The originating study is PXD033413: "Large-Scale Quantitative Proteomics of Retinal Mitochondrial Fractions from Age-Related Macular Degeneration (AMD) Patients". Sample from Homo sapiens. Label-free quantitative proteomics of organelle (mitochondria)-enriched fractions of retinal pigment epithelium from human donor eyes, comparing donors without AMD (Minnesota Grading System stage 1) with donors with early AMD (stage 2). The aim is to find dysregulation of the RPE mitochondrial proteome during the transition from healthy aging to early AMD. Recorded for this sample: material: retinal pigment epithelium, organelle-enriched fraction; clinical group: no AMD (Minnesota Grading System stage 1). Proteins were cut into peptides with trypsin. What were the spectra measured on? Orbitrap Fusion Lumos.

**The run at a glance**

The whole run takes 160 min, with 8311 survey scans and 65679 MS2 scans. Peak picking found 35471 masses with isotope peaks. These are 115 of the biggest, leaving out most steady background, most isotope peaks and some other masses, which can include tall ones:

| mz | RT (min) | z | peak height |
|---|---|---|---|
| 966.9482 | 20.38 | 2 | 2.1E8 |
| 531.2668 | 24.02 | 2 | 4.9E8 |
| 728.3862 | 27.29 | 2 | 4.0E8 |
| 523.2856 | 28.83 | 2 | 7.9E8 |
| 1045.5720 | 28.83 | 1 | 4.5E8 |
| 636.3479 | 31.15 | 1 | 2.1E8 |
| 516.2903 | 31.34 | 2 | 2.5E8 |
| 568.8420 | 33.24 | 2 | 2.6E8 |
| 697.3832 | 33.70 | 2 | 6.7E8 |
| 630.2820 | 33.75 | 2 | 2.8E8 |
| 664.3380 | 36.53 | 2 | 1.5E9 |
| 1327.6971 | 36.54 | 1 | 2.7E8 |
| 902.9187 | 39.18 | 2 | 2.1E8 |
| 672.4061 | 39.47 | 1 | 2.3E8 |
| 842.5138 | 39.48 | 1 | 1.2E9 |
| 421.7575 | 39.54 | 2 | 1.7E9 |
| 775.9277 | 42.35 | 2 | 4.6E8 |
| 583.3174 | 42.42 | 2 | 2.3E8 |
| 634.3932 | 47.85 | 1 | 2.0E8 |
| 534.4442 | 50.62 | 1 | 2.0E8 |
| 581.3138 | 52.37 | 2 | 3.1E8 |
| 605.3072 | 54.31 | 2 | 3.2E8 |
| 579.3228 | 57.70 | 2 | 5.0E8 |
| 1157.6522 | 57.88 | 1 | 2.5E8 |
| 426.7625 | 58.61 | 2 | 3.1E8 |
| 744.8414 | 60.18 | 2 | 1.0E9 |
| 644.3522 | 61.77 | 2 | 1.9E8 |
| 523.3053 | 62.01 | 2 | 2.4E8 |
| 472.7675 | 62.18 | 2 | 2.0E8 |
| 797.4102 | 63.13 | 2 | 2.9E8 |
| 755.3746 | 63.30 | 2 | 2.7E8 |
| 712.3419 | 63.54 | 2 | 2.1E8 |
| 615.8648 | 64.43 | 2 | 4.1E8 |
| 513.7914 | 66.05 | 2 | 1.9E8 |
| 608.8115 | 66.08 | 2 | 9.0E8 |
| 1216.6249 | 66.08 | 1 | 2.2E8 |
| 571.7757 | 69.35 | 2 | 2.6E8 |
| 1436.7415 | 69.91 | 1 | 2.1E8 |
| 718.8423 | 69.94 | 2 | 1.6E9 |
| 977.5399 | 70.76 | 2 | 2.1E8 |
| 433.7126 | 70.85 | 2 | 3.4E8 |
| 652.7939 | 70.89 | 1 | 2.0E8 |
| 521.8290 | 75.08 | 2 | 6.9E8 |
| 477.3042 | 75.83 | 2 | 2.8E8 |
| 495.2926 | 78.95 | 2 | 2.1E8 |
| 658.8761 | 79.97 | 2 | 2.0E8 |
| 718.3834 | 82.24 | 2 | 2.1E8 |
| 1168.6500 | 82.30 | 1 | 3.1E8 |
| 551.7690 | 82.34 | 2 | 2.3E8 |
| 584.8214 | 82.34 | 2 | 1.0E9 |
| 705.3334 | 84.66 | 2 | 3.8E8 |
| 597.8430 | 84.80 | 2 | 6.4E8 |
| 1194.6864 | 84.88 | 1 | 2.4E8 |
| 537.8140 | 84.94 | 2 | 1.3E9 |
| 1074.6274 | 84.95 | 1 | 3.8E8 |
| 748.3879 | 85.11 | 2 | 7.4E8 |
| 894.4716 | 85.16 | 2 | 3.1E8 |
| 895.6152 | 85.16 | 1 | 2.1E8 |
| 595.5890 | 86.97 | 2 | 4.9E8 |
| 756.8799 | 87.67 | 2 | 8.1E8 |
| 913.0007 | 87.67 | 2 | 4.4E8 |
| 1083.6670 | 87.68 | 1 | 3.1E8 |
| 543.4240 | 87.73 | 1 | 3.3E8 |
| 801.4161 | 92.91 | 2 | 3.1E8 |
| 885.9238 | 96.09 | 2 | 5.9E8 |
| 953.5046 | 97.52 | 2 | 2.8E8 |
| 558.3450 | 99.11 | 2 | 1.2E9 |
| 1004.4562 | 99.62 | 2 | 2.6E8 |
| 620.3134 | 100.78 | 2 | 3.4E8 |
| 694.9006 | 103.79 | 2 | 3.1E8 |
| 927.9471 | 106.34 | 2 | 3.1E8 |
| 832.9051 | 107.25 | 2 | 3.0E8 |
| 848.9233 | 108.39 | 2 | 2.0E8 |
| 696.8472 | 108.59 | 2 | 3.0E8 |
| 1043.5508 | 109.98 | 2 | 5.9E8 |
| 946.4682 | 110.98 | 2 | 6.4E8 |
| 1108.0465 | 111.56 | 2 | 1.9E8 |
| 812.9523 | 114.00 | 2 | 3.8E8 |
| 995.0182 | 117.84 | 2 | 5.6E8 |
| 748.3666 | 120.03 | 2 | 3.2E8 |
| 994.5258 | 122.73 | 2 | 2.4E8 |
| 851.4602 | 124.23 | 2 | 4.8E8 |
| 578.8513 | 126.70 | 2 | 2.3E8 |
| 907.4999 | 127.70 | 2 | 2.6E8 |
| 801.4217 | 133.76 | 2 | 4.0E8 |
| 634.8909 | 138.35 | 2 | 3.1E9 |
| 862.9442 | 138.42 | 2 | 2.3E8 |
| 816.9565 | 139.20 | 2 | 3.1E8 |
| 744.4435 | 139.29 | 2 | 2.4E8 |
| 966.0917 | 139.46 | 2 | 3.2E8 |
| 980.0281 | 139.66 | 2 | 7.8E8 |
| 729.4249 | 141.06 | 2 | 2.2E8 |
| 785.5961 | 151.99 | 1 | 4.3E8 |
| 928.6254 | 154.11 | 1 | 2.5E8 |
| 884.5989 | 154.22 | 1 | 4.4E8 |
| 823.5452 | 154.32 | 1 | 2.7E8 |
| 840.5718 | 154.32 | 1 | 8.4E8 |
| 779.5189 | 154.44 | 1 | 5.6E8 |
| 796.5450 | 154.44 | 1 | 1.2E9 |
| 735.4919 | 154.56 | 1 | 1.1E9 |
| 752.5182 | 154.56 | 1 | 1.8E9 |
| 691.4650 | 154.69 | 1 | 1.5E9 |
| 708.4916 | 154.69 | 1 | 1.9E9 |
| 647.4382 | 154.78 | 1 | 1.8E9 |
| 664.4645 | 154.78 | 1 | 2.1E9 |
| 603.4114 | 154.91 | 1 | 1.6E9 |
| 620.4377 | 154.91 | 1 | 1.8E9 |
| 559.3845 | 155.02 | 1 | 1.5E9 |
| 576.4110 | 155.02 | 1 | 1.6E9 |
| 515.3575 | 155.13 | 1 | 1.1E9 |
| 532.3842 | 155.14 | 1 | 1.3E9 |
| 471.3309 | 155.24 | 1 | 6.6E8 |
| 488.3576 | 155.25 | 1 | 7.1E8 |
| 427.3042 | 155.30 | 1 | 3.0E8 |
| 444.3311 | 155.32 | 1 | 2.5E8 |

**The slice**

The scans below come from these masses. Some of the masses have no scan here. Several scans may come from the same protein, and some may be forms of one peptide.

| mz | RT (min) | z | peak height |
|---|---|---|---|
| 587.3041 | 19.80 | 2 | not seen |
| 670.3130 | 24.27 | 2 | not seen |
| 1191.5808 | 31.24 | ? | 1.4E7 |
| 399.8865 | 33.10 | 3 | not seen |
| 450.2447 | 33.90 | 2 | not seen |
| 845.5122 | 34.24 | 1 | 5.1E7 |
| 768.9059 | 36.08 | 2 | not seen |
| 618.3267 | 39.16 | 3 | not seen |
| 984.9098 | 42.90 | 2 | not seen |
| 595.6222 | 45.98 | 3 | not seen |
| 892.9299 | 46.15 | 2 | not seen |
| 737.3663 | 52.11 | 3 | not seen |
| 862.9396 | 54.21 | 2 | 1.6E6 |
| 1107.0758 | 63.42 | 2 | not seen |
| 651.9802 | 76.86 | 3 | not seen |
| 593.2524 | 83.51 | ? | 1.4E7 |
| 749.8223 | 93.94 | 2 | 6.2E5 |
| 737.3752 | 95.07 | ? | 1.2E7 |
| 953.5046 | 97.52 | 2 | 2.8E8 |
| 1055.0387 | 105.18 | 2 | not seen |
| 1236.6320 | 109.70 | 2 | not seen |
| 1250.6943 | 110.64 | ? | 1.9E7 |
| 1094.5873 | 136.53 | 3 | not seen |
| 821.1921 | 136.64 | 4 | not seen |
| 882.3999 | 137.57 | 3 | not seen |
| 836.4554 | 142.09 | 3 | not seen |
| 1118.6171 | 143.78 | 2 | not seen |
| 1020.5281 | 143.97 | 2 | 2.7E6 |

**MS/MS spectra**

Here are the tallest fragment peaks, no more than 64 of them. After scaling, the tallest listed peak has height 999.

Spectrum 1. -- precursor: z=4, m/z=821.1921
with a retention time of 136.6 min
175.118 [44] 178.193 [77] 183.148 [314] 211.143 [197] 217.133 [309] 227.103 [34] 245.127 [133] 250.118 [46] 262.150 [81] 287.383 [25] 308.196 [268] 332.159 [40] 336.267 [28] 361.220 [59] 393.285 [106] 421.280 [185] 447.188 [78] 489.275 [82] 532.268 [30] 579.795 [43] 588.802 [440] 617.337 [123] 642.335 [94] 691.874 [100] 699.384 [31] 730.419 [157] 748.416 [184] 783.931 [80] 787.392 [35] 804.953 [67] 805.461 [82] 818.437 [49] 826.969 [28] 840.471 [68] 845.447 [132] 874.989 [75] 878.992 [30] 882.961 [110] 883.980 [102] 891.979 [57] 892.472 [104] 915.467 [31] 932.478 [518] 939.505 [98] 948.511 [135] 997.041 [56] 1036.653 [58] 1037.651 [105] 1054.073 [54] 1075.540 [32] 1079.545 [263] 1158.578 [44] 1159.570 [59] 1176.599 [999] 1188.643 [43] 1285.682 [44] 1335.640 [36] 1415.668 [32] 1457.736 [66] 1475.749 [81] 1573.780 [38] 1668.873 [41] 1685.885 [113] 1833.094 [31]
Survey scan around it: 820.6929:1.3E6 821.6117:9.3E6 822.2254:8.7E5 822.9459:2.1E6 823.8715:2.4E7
Assignments: y1 175.118 | y2 262.150 | y3 361.220 | y4 489.275 | y5 617.337 | y6 730.419 | y7 845.447 | y8 932.478 | y9 1079.545 | y10 1176.599 | y10(2+) 588.802 | b2 211.143 | b3 308.196 | b4 421.280 | b14(2+) 748.416 | b15(2+) 804.953 | b16(2+) 840.471 | b18(2+) 948.511 | b19(2+) 997.041 | y2-17 245.127 | y10-18 1158.578 | y10-17 1159.570 | y10-18(2+) 579.795 | b17-18(2+) 874.989 | b18-18(2+) 939.505 | a2 183.148 | a4 393.285 | int(EP) 227.103 | int(PFS) 332.159 | int(PFSD) 447.188 | b15(2+) M+1 805.461
Ranked matches:
1. LPPLPSLTSQPHQVLASEPIPFSDLQQVSR (99%)
Source protein: Ragulator complex protein LAMTOR1 (LAMTOR1, Q6IAA8)

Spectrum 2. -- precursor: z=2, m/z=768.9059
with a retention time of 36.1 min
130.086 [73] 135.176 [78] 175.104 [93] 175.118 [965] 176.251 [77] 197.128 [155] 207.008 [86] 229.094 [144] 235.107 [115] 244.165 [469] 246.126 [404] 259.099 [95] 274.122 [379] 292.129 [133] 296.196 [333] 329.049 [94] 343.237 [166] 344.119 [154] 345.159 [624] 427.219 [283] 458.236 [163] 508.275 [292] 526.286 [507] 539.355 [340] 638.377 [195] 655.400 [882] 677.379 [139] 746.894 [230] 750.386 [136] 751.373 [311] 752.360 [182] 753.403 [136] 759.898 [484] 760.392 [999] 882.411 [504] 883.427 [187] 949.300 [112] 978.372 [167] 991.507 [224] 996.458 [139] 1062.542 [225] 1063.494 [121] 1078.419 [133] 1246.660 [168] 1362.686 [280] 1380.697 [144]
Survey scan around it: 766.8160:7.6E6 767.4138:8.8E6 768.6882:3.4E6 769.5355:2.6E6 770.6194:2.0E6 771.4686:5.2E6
Assignments: y1 175.118 | y5 655.400 | b2 274.122 | b3 345.159 | b4 458.236 | b8 882.411 | b9 996.458 | b12 1362.686 | y5-17 638.377 | y6-17 753.403 | y8-17 991.507 | y9-17 1062.542 | y11-17 1246.660 | a2 246.126 | p-18(2+) 759.898 | p-17(2+) 760.392
Ranked matches:
1. C(cam)LALATHDNPLRR (99%)
Source protein: Sarcoplasmic/endoplasmic reticulum calcium ATPase 2 (ATP2A2, P16615)

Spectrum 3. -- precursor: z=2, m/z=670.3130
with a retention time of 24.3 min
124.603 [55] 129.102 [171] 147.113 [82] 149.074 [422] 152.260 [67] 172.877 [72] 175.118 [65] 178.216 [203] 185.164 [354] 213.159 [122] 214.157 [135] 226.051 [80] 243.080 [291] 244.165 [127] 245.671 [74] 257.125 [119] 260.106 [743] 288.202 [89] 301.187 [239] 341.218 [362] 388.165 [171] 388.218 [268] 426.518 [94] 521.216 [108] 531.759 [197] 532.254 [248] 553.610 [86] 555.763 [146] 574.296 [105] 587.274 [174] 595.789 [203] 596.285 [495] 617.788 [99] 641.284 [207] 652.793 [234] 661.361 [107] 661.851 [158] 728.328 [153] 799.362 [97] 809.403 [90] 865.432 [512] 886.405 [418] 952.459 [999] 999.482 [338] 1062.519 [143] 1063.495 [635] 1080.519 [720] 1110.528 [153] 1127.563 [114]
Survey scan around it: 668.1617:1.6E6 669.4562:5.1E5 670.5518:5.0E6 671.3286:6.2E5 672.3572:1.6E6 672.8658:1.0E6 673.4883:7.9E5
Assignments: y1 147.113 | y2 244.165 | y3 301.187 | y4 388.218 | y5 574.296 | y8 865.432 | y9 952.459 | y10 1080.519 | b2 260.106 | b3 388.165 | y1-18 129.102 | y10-18 1062.519 | y10-17 1063.495 | y10-18(2+) 531.759 | y10-17(2+) 532.254 | y11-18(2+) 595.789 | y11-17(2+) 596.285 | b2-17 243.080 | int(QQ) 257.125
Ranked matches:
1. MQQSGHPWSGPK (99%)
Source protein: Peroxisomal bifunctional enzyme (EHHADH, Q08426)

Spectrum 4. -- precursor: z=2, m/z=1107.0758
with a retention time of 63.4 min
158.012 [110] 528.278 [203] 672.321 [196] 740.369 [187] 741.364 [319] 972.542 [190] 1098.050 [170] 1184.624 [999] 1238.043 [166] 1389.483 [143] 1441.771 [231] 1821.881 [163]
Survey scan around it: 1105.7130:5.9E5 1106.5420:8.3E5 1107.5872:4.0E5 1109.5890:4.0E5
Assignments: y9 972.542 | y11 1184.624 | y13 1441.771 | b6 672.321 | p-17(2+) 1098.050
Ranked matches:
1. VSQDLEVEKPDASPTSLQLR picked at isotope +1 (60%)
Source protein: SAM and SH3 domain-containing protein 1 (SASH1, O94885), if the peptide is right

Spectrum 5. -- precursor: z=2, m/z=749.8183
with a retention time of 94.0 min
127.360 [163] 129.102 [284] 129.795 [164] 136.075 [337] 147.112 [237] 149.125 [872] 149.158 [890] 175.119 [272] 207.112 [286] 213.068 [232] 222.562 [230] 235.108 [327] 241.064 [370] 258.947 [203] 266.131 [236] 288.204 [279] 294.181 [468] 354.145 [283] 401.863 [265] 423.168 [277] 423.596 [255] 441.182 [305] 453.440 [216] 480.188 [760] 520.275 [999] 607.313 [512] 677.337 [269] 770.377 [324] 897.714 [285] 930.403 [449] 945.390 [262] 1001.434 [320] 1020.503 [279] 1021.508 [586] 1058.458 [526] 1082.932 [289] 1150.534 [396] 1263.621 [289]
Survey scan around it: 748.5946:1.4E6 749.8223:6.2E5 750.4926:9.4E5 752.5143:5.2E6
Assignments: y1 147.112 | y2 294.181 | y4 520.275 | y5 607.313 | y6 770.377 | y7 930.403 | y8 1001.434 | y9 1058.458 | b2 241.064 | b3 354.145 | b4 441.182 | y1-18 129.102 | b4-18 423.168 | b5-18 480.188 | a2 213.068 | imm. Y 136.075
Ranked matches:
1. C(pyrocam)PLSGAC(cam)YSPEFK (75%)
Source protein: Coatomer subunit alpha (COPA, P53621), if the peptide is right

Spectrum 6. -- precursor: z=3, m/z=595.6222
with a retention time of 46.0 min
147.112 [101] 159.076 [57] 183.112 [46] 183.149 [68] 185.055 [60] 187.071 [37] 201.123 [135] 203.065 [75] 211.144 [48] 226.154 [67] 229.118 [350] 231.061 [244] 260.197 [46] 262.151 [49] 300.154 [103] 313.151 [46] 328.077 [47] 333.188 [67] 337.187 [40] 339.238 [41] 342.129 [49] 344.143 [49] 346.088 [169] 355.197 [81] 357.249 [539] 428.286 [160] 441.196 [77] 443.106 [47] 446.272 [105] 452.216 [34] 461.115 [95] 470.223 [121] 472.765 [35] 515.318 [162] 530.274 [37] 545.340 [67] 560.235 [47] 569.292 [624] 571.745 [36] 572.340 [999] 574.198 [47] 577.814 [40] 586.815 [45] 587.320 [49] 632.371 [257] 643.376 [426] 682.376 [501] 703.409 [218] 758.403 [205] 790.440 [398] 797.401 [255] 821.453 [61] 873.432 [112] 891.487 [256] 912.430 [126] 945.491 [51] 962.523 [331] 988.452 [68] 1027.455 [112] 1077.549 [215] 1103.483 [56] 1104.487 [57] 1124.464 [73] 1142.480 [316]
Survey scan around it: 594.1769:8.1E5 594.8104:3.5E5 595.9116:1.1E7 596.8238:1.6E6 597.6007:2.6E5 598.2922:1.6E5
Assignments: y1 147.112 | y2 260.197 | y3 357.249 | y4 428.286 | y5 515.318 | y6 572.340 | y7 643.376 | y8 758.403 | y9 873.432 | y10 988.452 | y11 1103.483 | b2 226.154 | b3 355.197 | b4 470.223 | b5 569.292 | b6 682.376 | b7 797.401 | b8 912.430 | b9 1027.455 | b10 1142.480 | b10(2+) 571.745 | y3-18 339.238 | b3-18 337.187 | b4-18 452.216 | b10-18 1124.464 | int(SA) 159.076 | int(PL-28) 183.149 | int(DA) 187.071 | int(DD-28) 203.065 | int(PL) 211.144 | int(DD) 231.061 | int(GSAP) 313.151 | int(PED) 342.129 | int(EDV) 344.143 | int(DDD) 346.088 | int(PEDV) 441.196 | int(DDDD) 461.115 | y11 M+1 1104.487
Ranked matches:
1. KPEDVLDDDDAGSAPLK (99%)
Source protein: Basigin (BSG, P35613)
Another precursor seems to contribute: IDATSASVLASR (2+), giving b2 229.118 | y2 262.151 | b3 300.154 | y3 333.188 | y4 446.272 | y5 545.340 | y6 632.371 | y7 703.409 | y8 790.440 | y9 891.487 | y10 962.523 | y11 1077.549

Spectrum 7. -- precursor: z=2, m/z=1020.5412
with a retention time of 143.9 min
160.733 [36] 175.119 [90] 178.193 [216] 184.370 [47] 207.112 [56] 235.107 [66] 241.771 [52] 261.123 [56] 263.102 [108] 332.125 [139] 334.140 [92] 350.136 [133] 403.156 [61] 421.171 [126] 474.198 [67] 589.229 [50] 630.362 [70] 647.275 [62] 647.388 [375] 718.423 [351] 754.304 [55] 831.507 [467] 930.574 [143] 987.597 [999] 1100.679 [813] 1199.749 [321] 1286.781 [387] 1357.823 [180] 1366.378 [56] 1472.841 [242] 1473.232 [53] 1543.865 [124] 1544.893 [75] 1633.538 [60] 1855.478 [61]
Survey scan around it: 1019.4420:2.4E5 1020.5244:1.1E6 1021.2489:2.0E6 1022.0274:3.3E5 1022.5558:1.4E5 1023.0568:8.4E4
Assignments: y1 175.119 | y5 647.388 | y6 718.423 | y7 831.507 | y8 930.574 | y9 987.597 | y10 1100.679 | y11 1199.749 | y12 1286.781 | y13 1357.823 | y14 1472.841 | y15 1543.865 | b2 263.102 | b3 350.136 | b7 754.304 | y5-17 630.362 | b3-18 332.125 | a2 235.107 | int(PY) 261.123 | int(FAD) 334.140 | int(DSFA) 421.171
Ranked matches:
1. FDSFADASVLGVLAPYVLR (99%)
Source protein: Retinol-binding protein 3 (RBP3, P10745)

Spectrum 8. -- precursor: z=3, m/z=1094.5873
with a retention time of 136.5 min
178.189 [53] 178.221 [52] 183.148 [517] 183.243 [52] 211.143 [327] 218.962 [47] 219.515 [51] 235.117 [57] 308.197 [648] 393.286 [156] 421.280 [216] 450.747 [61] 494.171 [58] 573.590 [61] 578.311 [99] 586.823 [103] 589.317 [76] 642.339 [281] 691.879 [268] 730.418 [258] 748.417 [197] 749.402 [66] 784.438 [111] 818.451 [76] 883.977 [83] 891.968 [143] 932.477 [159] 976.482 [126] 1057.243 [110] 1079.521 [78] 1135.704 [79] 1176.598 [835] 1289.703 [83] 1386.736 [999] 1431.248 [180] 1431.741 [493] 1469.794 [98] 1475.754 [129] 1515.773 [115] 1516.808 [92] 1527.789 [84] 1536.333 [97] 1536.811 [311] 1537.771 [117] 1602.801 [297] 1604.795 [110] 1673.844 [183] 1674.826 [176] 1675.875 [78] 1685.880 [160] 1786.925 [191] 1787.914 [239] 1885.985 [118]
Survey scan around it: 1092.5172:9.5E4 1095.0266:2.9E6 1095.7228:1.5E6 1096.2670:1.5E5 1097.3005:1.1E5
Same neutral mass as scan 1, at another charge and at about the same time. Shared peaks include scan 1's b2, b3, b4, b14(2+), y6, y8 and y10.
Assignments: y6 730.418 | y8 932.477 | y10 1176.598 | y12 1386.736 | y13 1515.773 | y14 1602.801 | y15 1673.844 | y16 1786.925 | y17 1885.985 | y26(2+) 1431.248 | b2 211.143 | b3 308.197 | b4 421.280 | b14(2+) 748.417 | y28-17(2+) 1527.789 | a2 183.148 | a4 393.286 | int(PH) 235.117 | y26(2+) M+1 1431.741 | y16 M+1 1787.914
Ranked matches:
1. LPPLPSLTSQPHQVLASEPIPFSDLQQVSR (90%)
Source protein: Ragulator complex protein LAMTOR1 (LAMTOR1, Q6IAA8)

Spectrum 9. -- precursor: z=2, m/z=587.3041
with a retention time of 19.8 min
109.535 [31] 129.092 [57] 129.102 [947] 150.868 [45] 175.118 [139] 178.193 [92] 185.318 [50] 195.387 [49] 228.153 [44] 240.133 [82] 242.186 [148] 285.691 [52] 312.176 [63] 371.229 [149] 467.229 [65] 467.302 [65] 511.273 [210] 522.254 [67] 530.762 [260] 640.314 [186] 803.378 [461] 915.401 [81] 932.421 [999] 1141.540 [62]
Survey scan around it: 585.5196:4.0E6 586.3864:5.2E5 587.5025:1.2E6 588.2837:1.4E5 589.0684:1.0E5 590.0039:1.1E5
Assignments: y1 175.118 | y2 312.176 | y4 511.273 | y5 640.314 | y6 803.378 | y7 932.421 | y8(2+) 530.762 | b2 242.186 | b3 371.229 | y7-17 915.401 | y8-17(2+) 522.254
Ranked matches:
1. LKEYEAQHR (99%)
Source protein: SAM and SH3 domain-containing protein 1 (SASH1, O94885)

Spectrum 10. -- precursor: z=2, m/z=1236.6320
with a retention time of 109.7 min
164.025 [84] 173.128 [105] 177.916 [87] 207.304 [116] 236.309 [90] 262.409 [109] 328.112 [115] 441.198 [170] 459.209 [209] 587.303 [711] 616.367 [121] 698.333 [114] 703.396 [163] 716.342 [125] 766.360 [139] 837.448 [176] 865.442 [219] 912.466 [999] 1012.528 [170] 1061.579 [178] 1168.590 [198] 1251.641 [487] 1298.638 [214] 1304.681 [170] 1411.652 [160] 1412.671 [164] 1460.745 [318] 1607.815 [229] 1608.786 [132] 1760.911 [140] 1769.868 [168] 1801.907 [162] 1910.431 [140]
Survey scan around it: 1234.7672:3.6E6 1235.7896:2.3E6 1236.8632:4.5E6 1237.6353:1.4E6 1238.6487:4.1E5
Assignments: y5 616.367 | y6 703.396 | y10 1061.579 | y12 1304.681 | y14 1460.745 | y15 1607.815 | y17 1801.907 | b4 459.209 | b8 865.442 | b9 1012.528 | b11 1168.590 | b17 1769.868 | y11-17(2+) 587.303 | b4-18 441.198 | a2 173.128 | a8 837.448
Ranked matches:
1. TVEEVLGHFGVNESTGLSLEQVK (90%)
Source protein: Sarcoplasmic/endoplasmic reticulum calcium ATPase 2 (ATP2A2, P16615)

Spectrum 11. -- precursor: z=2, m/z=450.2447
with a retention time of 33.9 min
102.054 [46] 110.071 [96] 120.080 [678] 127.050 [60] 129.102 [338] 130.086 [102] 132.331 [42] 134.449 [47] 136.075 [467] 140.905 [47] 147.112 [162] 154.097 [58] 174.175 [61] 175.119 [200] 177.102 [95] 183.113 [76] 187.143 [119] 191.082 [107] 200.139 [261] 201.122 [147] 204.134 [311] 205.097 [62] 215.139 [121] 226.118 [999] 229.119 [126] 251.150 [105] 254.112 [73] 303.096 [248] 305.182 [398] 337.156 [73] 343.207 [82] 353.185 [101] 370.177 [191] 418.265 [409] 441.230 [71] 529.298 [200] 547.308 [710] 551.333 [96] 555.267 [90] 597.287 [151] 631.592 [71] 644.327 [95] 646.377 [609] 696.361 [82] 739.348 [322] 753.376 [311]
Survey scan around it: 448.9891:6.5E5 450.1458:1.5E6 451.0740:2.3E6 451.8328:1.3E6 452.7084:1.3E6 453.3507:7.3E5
Assignments: y1 147.112 | y2 204.134 | y3 305.182 | y4 418.265 | y5 547.308 | y6 646.377 | b3 254.112 | b4 353.185 | b7 696.361 | b8 753.376 | y1-18 129.102 | y1-17 130.086 | y4-17(2+) 201.122 | y5-18 529.298 | a2 127.050 | a3 226.118 | int(IT-28) 187.143 | int(IT) 215.139 | int(VE) 229.119 | imm. E 102.054
Ranked matches:
1. D(-h2o)GVVEITGK (85%)
Source protein: Heat shock protein beta-1 (HSPB1, P04792)

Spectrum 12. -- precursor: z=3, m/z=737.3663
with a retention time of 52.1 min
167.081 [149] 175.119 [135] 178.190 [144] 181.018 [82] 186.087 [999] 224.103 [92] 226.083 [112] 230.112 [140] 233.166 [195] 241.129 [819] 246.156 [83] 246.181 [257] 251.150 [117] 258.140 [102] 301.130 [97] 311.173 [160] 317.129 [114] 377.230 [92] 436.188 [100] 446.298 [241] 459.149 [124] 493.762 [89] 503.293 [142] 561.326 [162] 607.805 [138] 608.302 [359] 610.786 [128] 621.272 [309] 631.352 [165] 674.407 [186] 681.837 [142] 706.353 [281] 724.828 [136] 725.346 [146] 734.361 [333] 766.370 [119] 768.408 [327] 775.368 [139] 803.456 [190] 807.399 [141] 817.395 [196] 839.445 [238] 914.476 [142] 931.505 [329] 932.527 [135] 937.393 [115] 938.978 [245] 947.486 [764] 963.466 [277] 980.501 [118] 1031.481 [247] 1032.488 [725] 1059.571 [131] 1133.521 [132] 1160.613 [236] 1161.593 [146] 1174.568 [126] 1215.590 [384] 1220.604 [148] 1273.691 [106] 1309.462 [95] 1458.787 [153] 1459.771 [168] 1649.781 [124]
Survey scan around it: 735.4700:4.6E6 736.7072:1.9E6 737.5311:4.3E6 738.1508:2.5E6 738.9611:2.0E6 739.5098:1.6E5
Assignments: y2 246.181 | y4 446.298 | y5 561.326 | y6 674.407 | y7 803.456 | y8 931.505 | y9 1059.571 | y10 1160.613 | y11 1273.691 | y13 1458.787 | y17(2+) 947.486 | b3 186.087 | b4 317.129 | b10 937.393 | b16 1649.781 | b20(2+) 1032.488 | y8-17 914.476 | y17-17(2+) 938.978 | b12-18 1133.521 | int(P(ox)GQHGQ) 621.272
Ranked matches:
1. GAGMP(ox)GQHGQITQQELDTVVK (80%)
2. GAGMPGQH(ox)GQITQQELDTVVK (15%)
Same sequence; the site is what is uncertain.
Source protein: Protein ERGIC-53 (LMAN1, P49257)

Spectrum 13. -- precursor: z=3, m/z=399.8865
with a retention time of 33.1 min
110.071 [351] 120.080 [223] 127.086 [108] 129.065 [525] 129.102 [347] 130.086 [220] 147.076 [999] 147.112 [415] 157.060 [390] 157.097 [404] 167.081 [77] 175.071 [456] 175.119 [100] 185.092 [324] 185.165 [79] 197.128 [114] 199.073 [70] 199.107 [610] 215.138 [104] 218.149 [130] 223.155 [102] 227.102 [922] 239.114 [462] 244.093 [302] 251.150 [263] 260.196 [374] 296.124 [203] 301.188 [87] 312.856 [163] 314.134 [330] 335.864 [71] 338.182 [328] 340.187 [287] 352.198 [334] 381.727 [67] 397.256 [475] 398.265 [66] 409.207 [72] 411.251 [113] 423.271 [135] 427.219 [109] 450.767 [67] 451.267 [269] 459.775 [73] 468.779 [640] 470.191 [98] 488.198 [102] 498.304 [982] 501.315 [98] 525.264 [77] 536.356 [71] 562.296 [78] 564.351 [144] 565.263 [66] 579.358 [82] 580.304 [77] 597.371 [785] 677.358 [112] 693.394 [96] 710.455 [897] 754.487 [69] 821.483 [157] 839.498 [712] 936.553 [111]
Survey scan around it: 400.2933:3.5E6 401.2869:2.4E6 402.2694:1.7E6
Assignments: y1 147.112 | y2 260.196 | y3 397.256 | y4 498.304 | y5 597.371 | y6 710.455 | y7 839.498 | y8 936.553 | y8(2+) 468.779 | y8(3+) 312.856 | b2 175.071 | b5 488.198 | y1-18 129.102 | y1-17 130.086 | y5-18 579.358 | y7-18 821.483 | y7-18(2+) 411.251 | y8-18(2+) 459.775 | b2-18 157.060 | b3-18 244.093 | b5-18 470.191 | a2 147.076 | int(SP-28) 157.097 | int(SP-18) 167.081 | int(SP) 185.092 | int(PE-28) 199.107 | int(HL-28) 223.155 | int(PE) 227.102 | int(TH) 239.114 | int(HL) 251.150 | int(SPE-18) 296.124 | int(SPE) 314.134 | int(VTH) 338.182 | int(PEL) 340.187 | int(THL) 352.198 | int(SPEL) 427.219 | int(LVTH) 451.267 | int(PELVTH) 677.358 | imm. H 110.071
Ranked matches:
1. SSSPELVTHLK (99%)
Source protein: Rho GTPase-activating protein 1 (ARHGAP1, Q07960)

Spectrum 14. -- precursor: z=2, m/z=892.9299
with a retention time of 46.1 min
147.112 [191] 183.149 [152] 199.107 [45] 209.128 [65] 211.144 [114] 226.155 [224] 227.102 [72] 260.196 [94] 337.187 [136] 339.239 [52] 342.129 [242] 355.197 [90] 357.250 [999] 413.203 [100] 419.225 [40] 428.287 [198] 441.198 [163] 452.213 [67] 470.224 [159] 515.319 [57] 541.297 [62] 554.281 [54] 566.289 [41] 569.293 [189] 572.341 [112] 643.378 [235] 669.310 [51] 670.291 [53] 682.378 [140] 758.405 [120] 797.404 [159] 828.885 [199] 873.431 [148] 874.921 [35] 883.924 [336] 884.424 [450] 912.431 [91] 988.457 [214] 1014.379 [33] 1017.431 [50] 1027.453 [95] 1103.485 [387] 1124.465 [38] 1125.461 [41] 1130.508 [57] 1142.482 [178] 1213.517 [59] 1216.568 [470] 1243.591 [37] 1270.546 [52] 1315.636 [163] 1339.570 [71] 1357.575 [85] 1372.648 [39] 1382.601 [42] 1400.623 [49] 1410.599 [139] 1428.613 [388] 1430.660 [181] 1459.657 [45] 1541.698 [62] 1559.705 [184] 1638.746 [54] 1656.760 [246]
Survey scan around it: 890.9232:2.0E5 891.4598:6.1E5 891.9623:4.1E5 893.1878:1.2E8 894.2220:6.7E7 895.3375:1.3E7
Same neutral mass as scan 6, in a different charge state and at about the same time. Recurring here: scan 6's y4, y5, y6, y7, y8, y9, y10 and y11.
Assignments: y1 147.112 | y2 260.196 | y3 357.250 | y4 428.287 | y5 515.319 | y6 572.341 | y7 643.378 | y8 758.405 | y9 873.431 | y10 988.457 | y11 1103.485 | y12 1216.568 | y13 1315.636 | y14 1430.660 | y15 1559.705 | y16 1656.760 | y16(2+) 828.885 | b2 226.155 | b3 355.197 | b4 470.224 | b5 569.293 | b6 682.378 | b7 797.404 | b8 912.431 | b9 1027.453 | b10 1142.482 | b11 1213.517 | b12 1270.546 | b13 1357.575 | b14 1428.613 | b16 1638.746 | y3-18 339.239 | y15-18 1541.698 | b2-17 209.128 | b3-18 337.187 | b4-18 452.213 | b10-18 1124.465 | b10-17 1125.461 | b13-18 1339.570 | b13-18(2+) 670.291 | b14-18 1410.599 | a5 541.297 | a14 1400.623 | p-18(2+) 883.924 | p-17(2+) 884.424 | int(PL-28) 183.149 | int(PE-28) 199.107 | int(PL) 211.144 | int(PE) 227.102 | int(PED) 342.129 | int(PEDV) 441.198 | int(PEDVL) 554.281 | int(PEDVLD) 669.310
Ranked matches:
1. KPEDVLDDDDAGSAPLK (99%)
Source protein: Basigin (BSG, P35613)

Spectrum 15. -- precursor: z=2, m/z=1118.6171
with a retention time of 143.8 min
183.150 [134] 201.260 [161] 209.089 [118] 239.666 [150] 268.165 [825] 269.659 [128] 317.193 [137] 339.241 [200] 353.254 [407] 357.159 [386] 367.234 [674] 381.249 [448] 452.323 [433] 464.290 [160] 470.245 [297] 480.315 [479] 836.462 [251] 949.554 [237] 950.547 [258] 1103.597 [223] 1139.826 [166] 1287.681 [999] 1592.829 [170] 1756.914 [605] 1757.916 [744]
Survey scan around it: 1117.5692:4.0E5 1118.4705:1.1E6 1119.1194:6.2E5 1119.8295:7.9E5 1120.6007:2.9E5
Assignments: y9 1103.597 | y11 1287.681 | y15 1756.914 | b3 268.165 | b4 381.249 | b5 480.315 | b8 836.462 | b9 949.554 | a2 183.150 | a4 353.254 | a5 452.323 | int(PMQ) 357.159 | int(PGIV) 367.234 | int(PGIVP) 464.290 | int(PMQI) 470.245 | y15 M+1 1757.916
Ranked matches:
1. IPGIVPMQIPSPEVFEELIK (90%)
Source protein: Retinol-binding protein 3 (RBP3, P10745)

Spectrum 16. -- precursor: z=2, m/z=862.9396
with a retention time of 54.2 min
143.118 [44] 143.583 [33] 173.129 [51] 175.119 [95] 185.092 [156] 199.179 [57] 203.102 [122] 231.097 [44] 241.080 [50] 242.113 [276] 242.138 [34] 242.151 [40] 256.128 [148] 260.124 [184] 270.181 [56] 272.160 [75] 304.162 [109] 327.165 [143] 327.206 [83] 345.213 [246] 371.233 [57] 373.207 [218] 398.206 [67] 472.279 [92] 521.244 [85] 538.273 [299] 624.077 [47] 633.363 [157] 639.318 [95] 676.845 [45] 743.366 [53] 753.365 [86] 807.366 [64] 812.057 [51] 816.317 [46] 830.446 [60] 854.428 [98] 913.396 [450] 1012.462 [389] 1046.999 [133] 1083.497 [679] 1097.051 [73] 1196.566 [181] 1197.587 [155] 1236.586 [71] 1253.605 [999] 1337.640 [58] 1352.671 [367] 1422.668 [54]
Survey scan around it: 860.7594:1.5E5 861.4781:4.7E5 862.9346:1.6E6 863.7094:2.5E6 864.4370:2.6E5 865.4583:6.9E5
Assignments: y1 175.119 | y2 304.162 | y4 538.273 | y5 639.318 | y6 753.365 | y7 913.396 | y8 1012.462 | y9 1083.497 | y11 1253.605 | y12 1352.671 | y12(2+) 676.845 | b2 203.102 | b3 260.124 | b4 373.207 | b5 472.279 | y4-17 521.244 | y11-17 1236.586 | b2-18 185.092 | b3-18 242.113 | a4 345.213 | p-17(2+) 854.428 | int(GLA) 242.151 | int(GLV) 270.181 | int(TGL) 272.160 | int(GLVG) 327.206
Ranked matches:
1. TTGLVGLAVC(cam)NTPHER (99%)
Source protein: NADH dehydrogenase [ubiquinone] 1 alpha subcomplex subunit 5 (NDUFA5, Q16718)

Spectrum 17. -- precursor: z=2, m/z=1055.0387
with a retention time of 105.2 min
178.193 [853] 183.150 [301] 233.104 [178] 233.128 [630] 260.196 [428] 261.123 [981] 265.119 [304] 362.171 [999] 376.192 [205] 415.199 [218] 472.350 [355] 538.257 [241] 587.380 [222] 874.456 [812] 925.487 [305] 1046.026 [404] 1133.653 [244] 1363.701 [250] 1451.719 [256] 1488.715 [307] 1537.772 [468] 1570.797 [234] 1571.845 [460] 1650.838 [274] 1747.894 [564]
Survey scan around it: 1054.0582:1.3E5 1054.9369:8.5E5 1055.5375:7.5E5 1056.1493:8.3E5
Assignments: y2 260.196 | y4 472.350 | y5 587.380 | y10 1133.653 | y12 1363.701 | y14 1537.772 | y15 1650.838 | y16 1747.894 | y16(2+) 874.456 | b2 261.123 | b3 362.171 | a2 233.128 | p-18(2+) 1046.026 | int(YT) 265.119
Ranked matches:
1. PYTPISSDDDKGFVDLVIK (99%)
Source protein: NADH-cytochrome b5 reductase 3 (CYB5R3, P00387)

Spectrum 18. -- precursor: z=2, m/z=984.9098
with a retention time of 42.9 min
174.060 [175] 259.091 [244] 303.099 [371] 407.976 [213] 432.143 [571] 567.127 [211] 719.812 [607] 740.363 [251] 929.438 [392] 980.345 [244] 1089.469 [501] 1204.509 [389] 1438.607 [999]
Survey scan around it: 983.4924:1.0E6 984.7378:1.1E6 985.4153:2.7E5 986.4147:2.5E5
Assignments: y10 929.438 | y11 1089.469 | y12 1204.509 | y14 1438.607 | y14(2+) 719.812 | b1 174.060 | b2 303.099 | b3 432.143 | int(EE) 259.091
Ranked matches:
1. (ac)-MEEVPHDC(cam)PGADSAQAGR (90%)
Source protein: Cytosolic Fe-S cluster assembly factor NUBP1 (NUBP1, P53384)

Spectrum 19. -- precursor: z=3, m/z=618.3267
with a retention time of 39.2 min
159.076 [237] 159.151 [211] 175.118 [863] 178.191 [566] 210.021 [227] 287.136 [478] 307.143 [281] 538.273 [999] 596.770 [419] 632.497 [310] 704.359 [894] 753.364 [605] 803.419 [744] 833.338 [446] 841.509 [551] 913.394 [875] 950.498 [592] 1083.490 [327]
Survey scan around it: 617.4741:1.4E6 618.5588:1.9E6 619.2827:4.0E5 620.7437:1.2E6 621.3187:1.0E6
Compared with scan 16, this peptide measures about 128.09 Da heavier. The peaks in common include scan 16's y1, y4, y6, y7 and y9.
Assignments: y1 175.118 | y4 538.273 | y6 753.364 | y7 913.394 | y9 1083.490 | b9 841.509 | y2-17 287.136 | y15-18(2+) 803.419 | int(TG) 159.076
Ranked matches:
1. KTTGLVGLAVC(cam)NTPHER (90%)
Source protein: NADH dehydrogenase [ubiquinone] 1 alpha subcomplex subunit 5 (NDUFA5, Q16718)

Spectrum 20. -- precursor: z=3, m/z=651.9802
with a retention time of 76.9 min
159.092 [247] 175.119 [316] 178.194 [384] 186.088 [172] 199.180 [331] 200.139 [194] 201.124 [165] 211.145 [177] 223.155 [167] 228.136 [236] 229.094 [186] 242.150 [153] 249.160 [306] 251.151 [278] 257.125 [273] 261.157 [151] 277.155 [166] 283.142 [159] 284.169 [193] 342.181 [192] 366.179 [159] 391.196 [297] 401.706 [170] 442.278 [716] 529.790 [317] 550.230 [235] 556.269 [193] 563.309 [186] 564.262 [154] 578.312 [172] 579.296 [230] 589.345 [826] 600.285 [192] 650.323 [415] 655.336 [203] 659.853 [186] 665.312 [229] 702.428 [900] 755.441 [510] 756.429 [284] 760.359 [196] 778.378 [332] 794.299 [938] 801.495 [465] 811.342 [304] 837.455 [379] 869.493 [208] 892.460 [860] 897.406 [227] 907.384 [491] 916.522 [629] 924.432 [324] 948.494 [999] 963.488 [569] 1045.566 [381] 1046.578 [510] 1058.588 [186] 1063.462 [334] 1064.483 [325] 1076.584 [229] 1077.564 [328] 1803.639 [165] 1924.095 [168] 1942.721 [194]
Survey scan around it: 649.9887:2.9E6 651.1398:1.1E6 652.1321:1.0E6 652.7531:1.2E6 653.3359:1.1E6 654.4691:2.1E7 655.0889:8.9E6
Assignments: y1 175.119 | y4 579.296 | y5 650.323 | y6 778.378 | y8 948.494 | b5 550.230 | b7 794.299 | b8 907.384 | b10 1063.462 | y6-18 760.359
Ranked matches:
1. HGEPEEDIVGLQAFQER (99%)
Source protein: Nuclear pore complex protein Nup155 (NUP155, O75694)
Another precursor seems to contribute: AGQEDVLFPVAR (2+), giving b3 257.125 | y4 442.278 | y5 589.345 | y6 702.428 | y9 1045.566

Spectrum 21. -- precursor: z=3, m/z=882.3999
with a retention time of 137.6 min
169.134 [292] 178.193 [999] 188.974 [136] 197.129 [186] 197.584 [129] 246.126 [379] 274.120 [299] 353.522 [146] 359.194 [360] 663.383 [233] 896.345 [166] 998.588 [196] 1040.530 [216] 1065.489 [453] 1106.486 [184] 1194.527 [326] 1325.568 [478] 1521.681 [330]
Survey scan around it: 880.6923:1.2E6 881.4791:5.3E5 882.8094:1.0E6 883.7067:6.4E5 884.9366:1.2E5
Assignments: y5 663.383 | y9 1065.489 | y10 1194.527 | y11 1325.568 | y13 1521.681
Ranked matches:
1. YTFC(cam)PTGSPIPVMEGDDDIEVFR (60%)
Source protein: Bis(monoacylglycero)phosphate synthase CLN5 (CLN5, O75503), if the peptide is right

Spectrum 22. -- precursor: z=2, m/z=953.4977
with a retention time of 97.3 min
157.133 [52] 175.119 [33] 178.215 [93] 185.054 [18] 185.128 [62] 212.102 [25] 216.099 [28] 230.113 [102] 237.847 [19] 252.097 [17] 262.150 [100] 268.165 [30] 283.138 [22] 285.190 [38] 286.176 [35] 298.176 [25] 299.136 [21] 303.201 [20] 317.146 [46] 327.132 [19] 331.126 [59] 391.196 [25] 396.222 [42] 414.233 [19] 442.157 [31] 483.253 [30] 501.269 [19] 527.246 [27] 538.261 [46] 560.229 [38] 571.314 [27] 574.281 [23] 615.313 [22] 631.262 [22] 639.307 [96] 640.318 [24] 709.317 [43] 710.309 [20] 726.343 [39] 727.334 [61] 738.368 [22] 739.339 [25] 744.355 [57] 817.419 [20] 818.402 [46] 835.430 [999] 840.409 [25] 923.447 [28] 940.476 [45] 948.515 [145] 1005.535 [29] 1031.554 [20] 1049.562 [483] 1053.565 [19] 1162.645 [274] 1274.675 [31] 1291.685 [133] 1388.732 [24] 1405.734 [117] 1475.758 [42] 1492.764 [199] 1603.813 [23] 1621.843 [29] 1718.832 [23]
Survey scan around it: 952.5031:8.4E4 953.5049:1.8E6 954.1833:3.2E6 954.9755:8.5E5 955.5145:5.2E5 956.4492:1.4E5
Assignments: y1 175.119 | y2 262.150 | y3 391.196 | y4 538.261 | y5 639.307 | y6 738.368 | y7 835.430 | y8 948.515 | y9 1049.562 | y10 1162.645 | y11 1291.685 | y12 1405.734 | y13 1492.764 | b2 185.128 | b3 286.176 | b4 414.233 | b5 501.269 | b6 615.313 | b7 744.355 | y7-18 817.419 | y7-17 818.402 | y9-18 1031.554 | y11-17 1274.675 | y14-17 1603.813 | b3-18 268.165 | b4-18 396.222 | b5-18 483.253 | b7-18 726.343 | b7-17 727.334 | b8-17 840.409 | b9-18 940.476 | b10-18 1053.565 | a2 157.133 | int(TQ-18) 212.102 | int(QS) 216.099 | int(TQ) 230.113 | int(PVT) 298.176 | int(TQS-18) 299.136 | int(TQS) 317.146 | int(SNE) 331.126
Ranked matches:
1. LATQSNEITIPVTFESR (99%)
Source protein: Heat shock protein beta-1 (HSPB1, P04792)

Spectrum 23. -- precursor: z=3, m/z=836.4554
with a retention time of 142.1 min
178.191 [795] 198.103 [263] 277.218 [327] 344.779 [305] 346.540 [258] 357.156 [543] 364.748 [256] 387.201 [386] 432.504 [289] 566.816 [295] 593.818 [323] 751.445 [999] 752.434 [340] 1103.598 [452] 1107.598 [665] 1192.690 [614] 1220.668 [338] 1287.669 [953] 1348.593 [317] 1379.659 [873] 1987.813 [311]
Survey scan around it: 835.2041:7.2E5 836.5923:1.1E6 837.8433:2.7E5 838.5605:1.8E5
Compared with scan 15, this peptide measures about 271.12 Da heavier. The peaks in common include scan 15's y9. Shifted by that mass: scan 15's b5 to 751.445 (b7 here), b8 to 1107.598 (b10 here).
Assignments: y9 1103.598 | b7 751.445 | b10 1107.598 | int(PMQ) 357.156
Ranked matches:
1. DRIPGIVPMQIPSPEVFEELIK (60%)
Source protein: Retinol-binding protein 3 (RBP3, P10745), if the peptide is right

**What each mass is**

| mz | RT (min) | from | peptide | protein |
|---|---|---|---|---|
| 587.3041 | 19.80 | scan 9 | LKEYEAQHR | SASH1 |
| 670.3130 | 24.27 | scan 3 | MQQSGHPWSGPK | EHHADH |
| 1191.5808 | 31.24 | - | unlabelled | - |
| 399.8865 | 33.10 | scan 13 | SSSPELVTHLK | ARHGAP1 |
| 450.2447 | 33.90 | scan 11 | D(-h2o)GVVEITGK | HSPB1 |
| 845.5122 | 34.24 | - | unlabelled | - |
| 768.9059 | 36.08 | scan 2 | C(cam)LALATHDNPLRR | ATP2A2 |
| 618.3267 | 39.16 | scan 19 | KTTGLVGLAVC(cam)NTPHER | NDUFA5 |
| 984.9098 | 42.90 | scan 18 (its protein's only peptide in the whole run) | (ac)-MEEVPHDC(cam)PGADSAQAGR | NUBP1 (rests on one peptide) |
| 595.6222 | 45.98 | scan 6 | KPEDVLDDDDAGSAPLK | BSG |
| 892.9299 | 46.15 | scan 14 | KPEDVLDDDDAGSAPLK | BSG |
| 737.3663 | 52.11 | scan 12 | GAGMP(ox)GQHGQITQQELDTVVK (site uncertain) | LMAN1 |
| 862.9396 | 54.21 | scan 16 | TTGLVGLAVC(cam)NTPHER | NDUFA5 |
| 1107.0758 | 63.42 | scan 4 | VSQDLEVEKPDASPTSLQLR picked at isotope +1 (uncertain) | SASH1, if the peptide is right |
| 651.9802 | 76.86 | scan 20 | HGEPEEDIVGLQAFQER | NUP155 |
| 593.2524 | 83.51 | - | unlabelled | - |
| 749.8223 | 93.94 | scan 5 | C(pyrocam)PLSGAC(cam)YSPEFK (uncertain) | COPA, if the peptide is right |
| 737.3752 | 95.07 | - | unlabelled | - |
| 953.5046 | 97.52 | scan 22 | LATQSNEITIPVTFESR | HSPB1 |
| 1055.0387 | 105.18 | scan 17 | PYTPISSDDDKGFVDLVIK | CYB5R3 |
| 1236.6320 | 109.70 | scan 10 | TVEEVLGHFGVNESTGLSLEQVK | ATP2A2 |
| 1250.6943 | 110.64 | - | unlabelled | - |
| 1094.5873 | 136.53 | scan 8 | LPPLPSLTSQPHQVLASEPIPFSDLQQVSR | LAMTOR1 |
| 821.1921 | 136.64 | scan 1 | LPPLPSLTSQPHQVLASEPIPFSDLQQVSR | LAMTOR1 |
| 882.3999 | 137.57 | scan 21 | YTFC(cam)PTGSPIPVMEGDDDIEVFR (uncertain) | CLN5, if the peptide is right |
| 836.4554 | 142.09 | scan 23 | DRIPGIVPMQIPSPEVFEELIK (uncertain) | RBP3, if the peptide is right |
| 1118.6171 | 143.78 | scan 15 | IPGIVPMQIPSPEVFEELIK | RBP3 |
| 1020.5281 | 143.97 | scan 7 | FDSFADASVLGVLAPYVLR | RBP3 |

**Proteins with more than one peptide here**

- Scans 2 and 10: 2 peptides of Sarcoplasmic/endoplasmic reticulum calcium ATPase 2 (ATP2A2, P16615). These scans cover residues 8-30 and 560-572 of its 1042 residues.
- Scans 7 and 15: 2 peptides of Retinol-binding protein 3 (RBP3, P10745). These scans cover residues 444-462 and 1011-1030 of its 1247 residues. Scan 23 may belong here too.
- Scans 11 and 22: 2 peptides of Heat shock protein beta-1 (HSPB1, P04792). These scans cover residues 115-123 and 172-188 of its 205 residues.
- Scans 16 and 19: 2 peptides of NADH dehydrogenase [ubiquinone] 1 alpha subcomplex subunit 5 (NDUFA5, Q16718). These scans cover residues 7-23 of its 116 residues.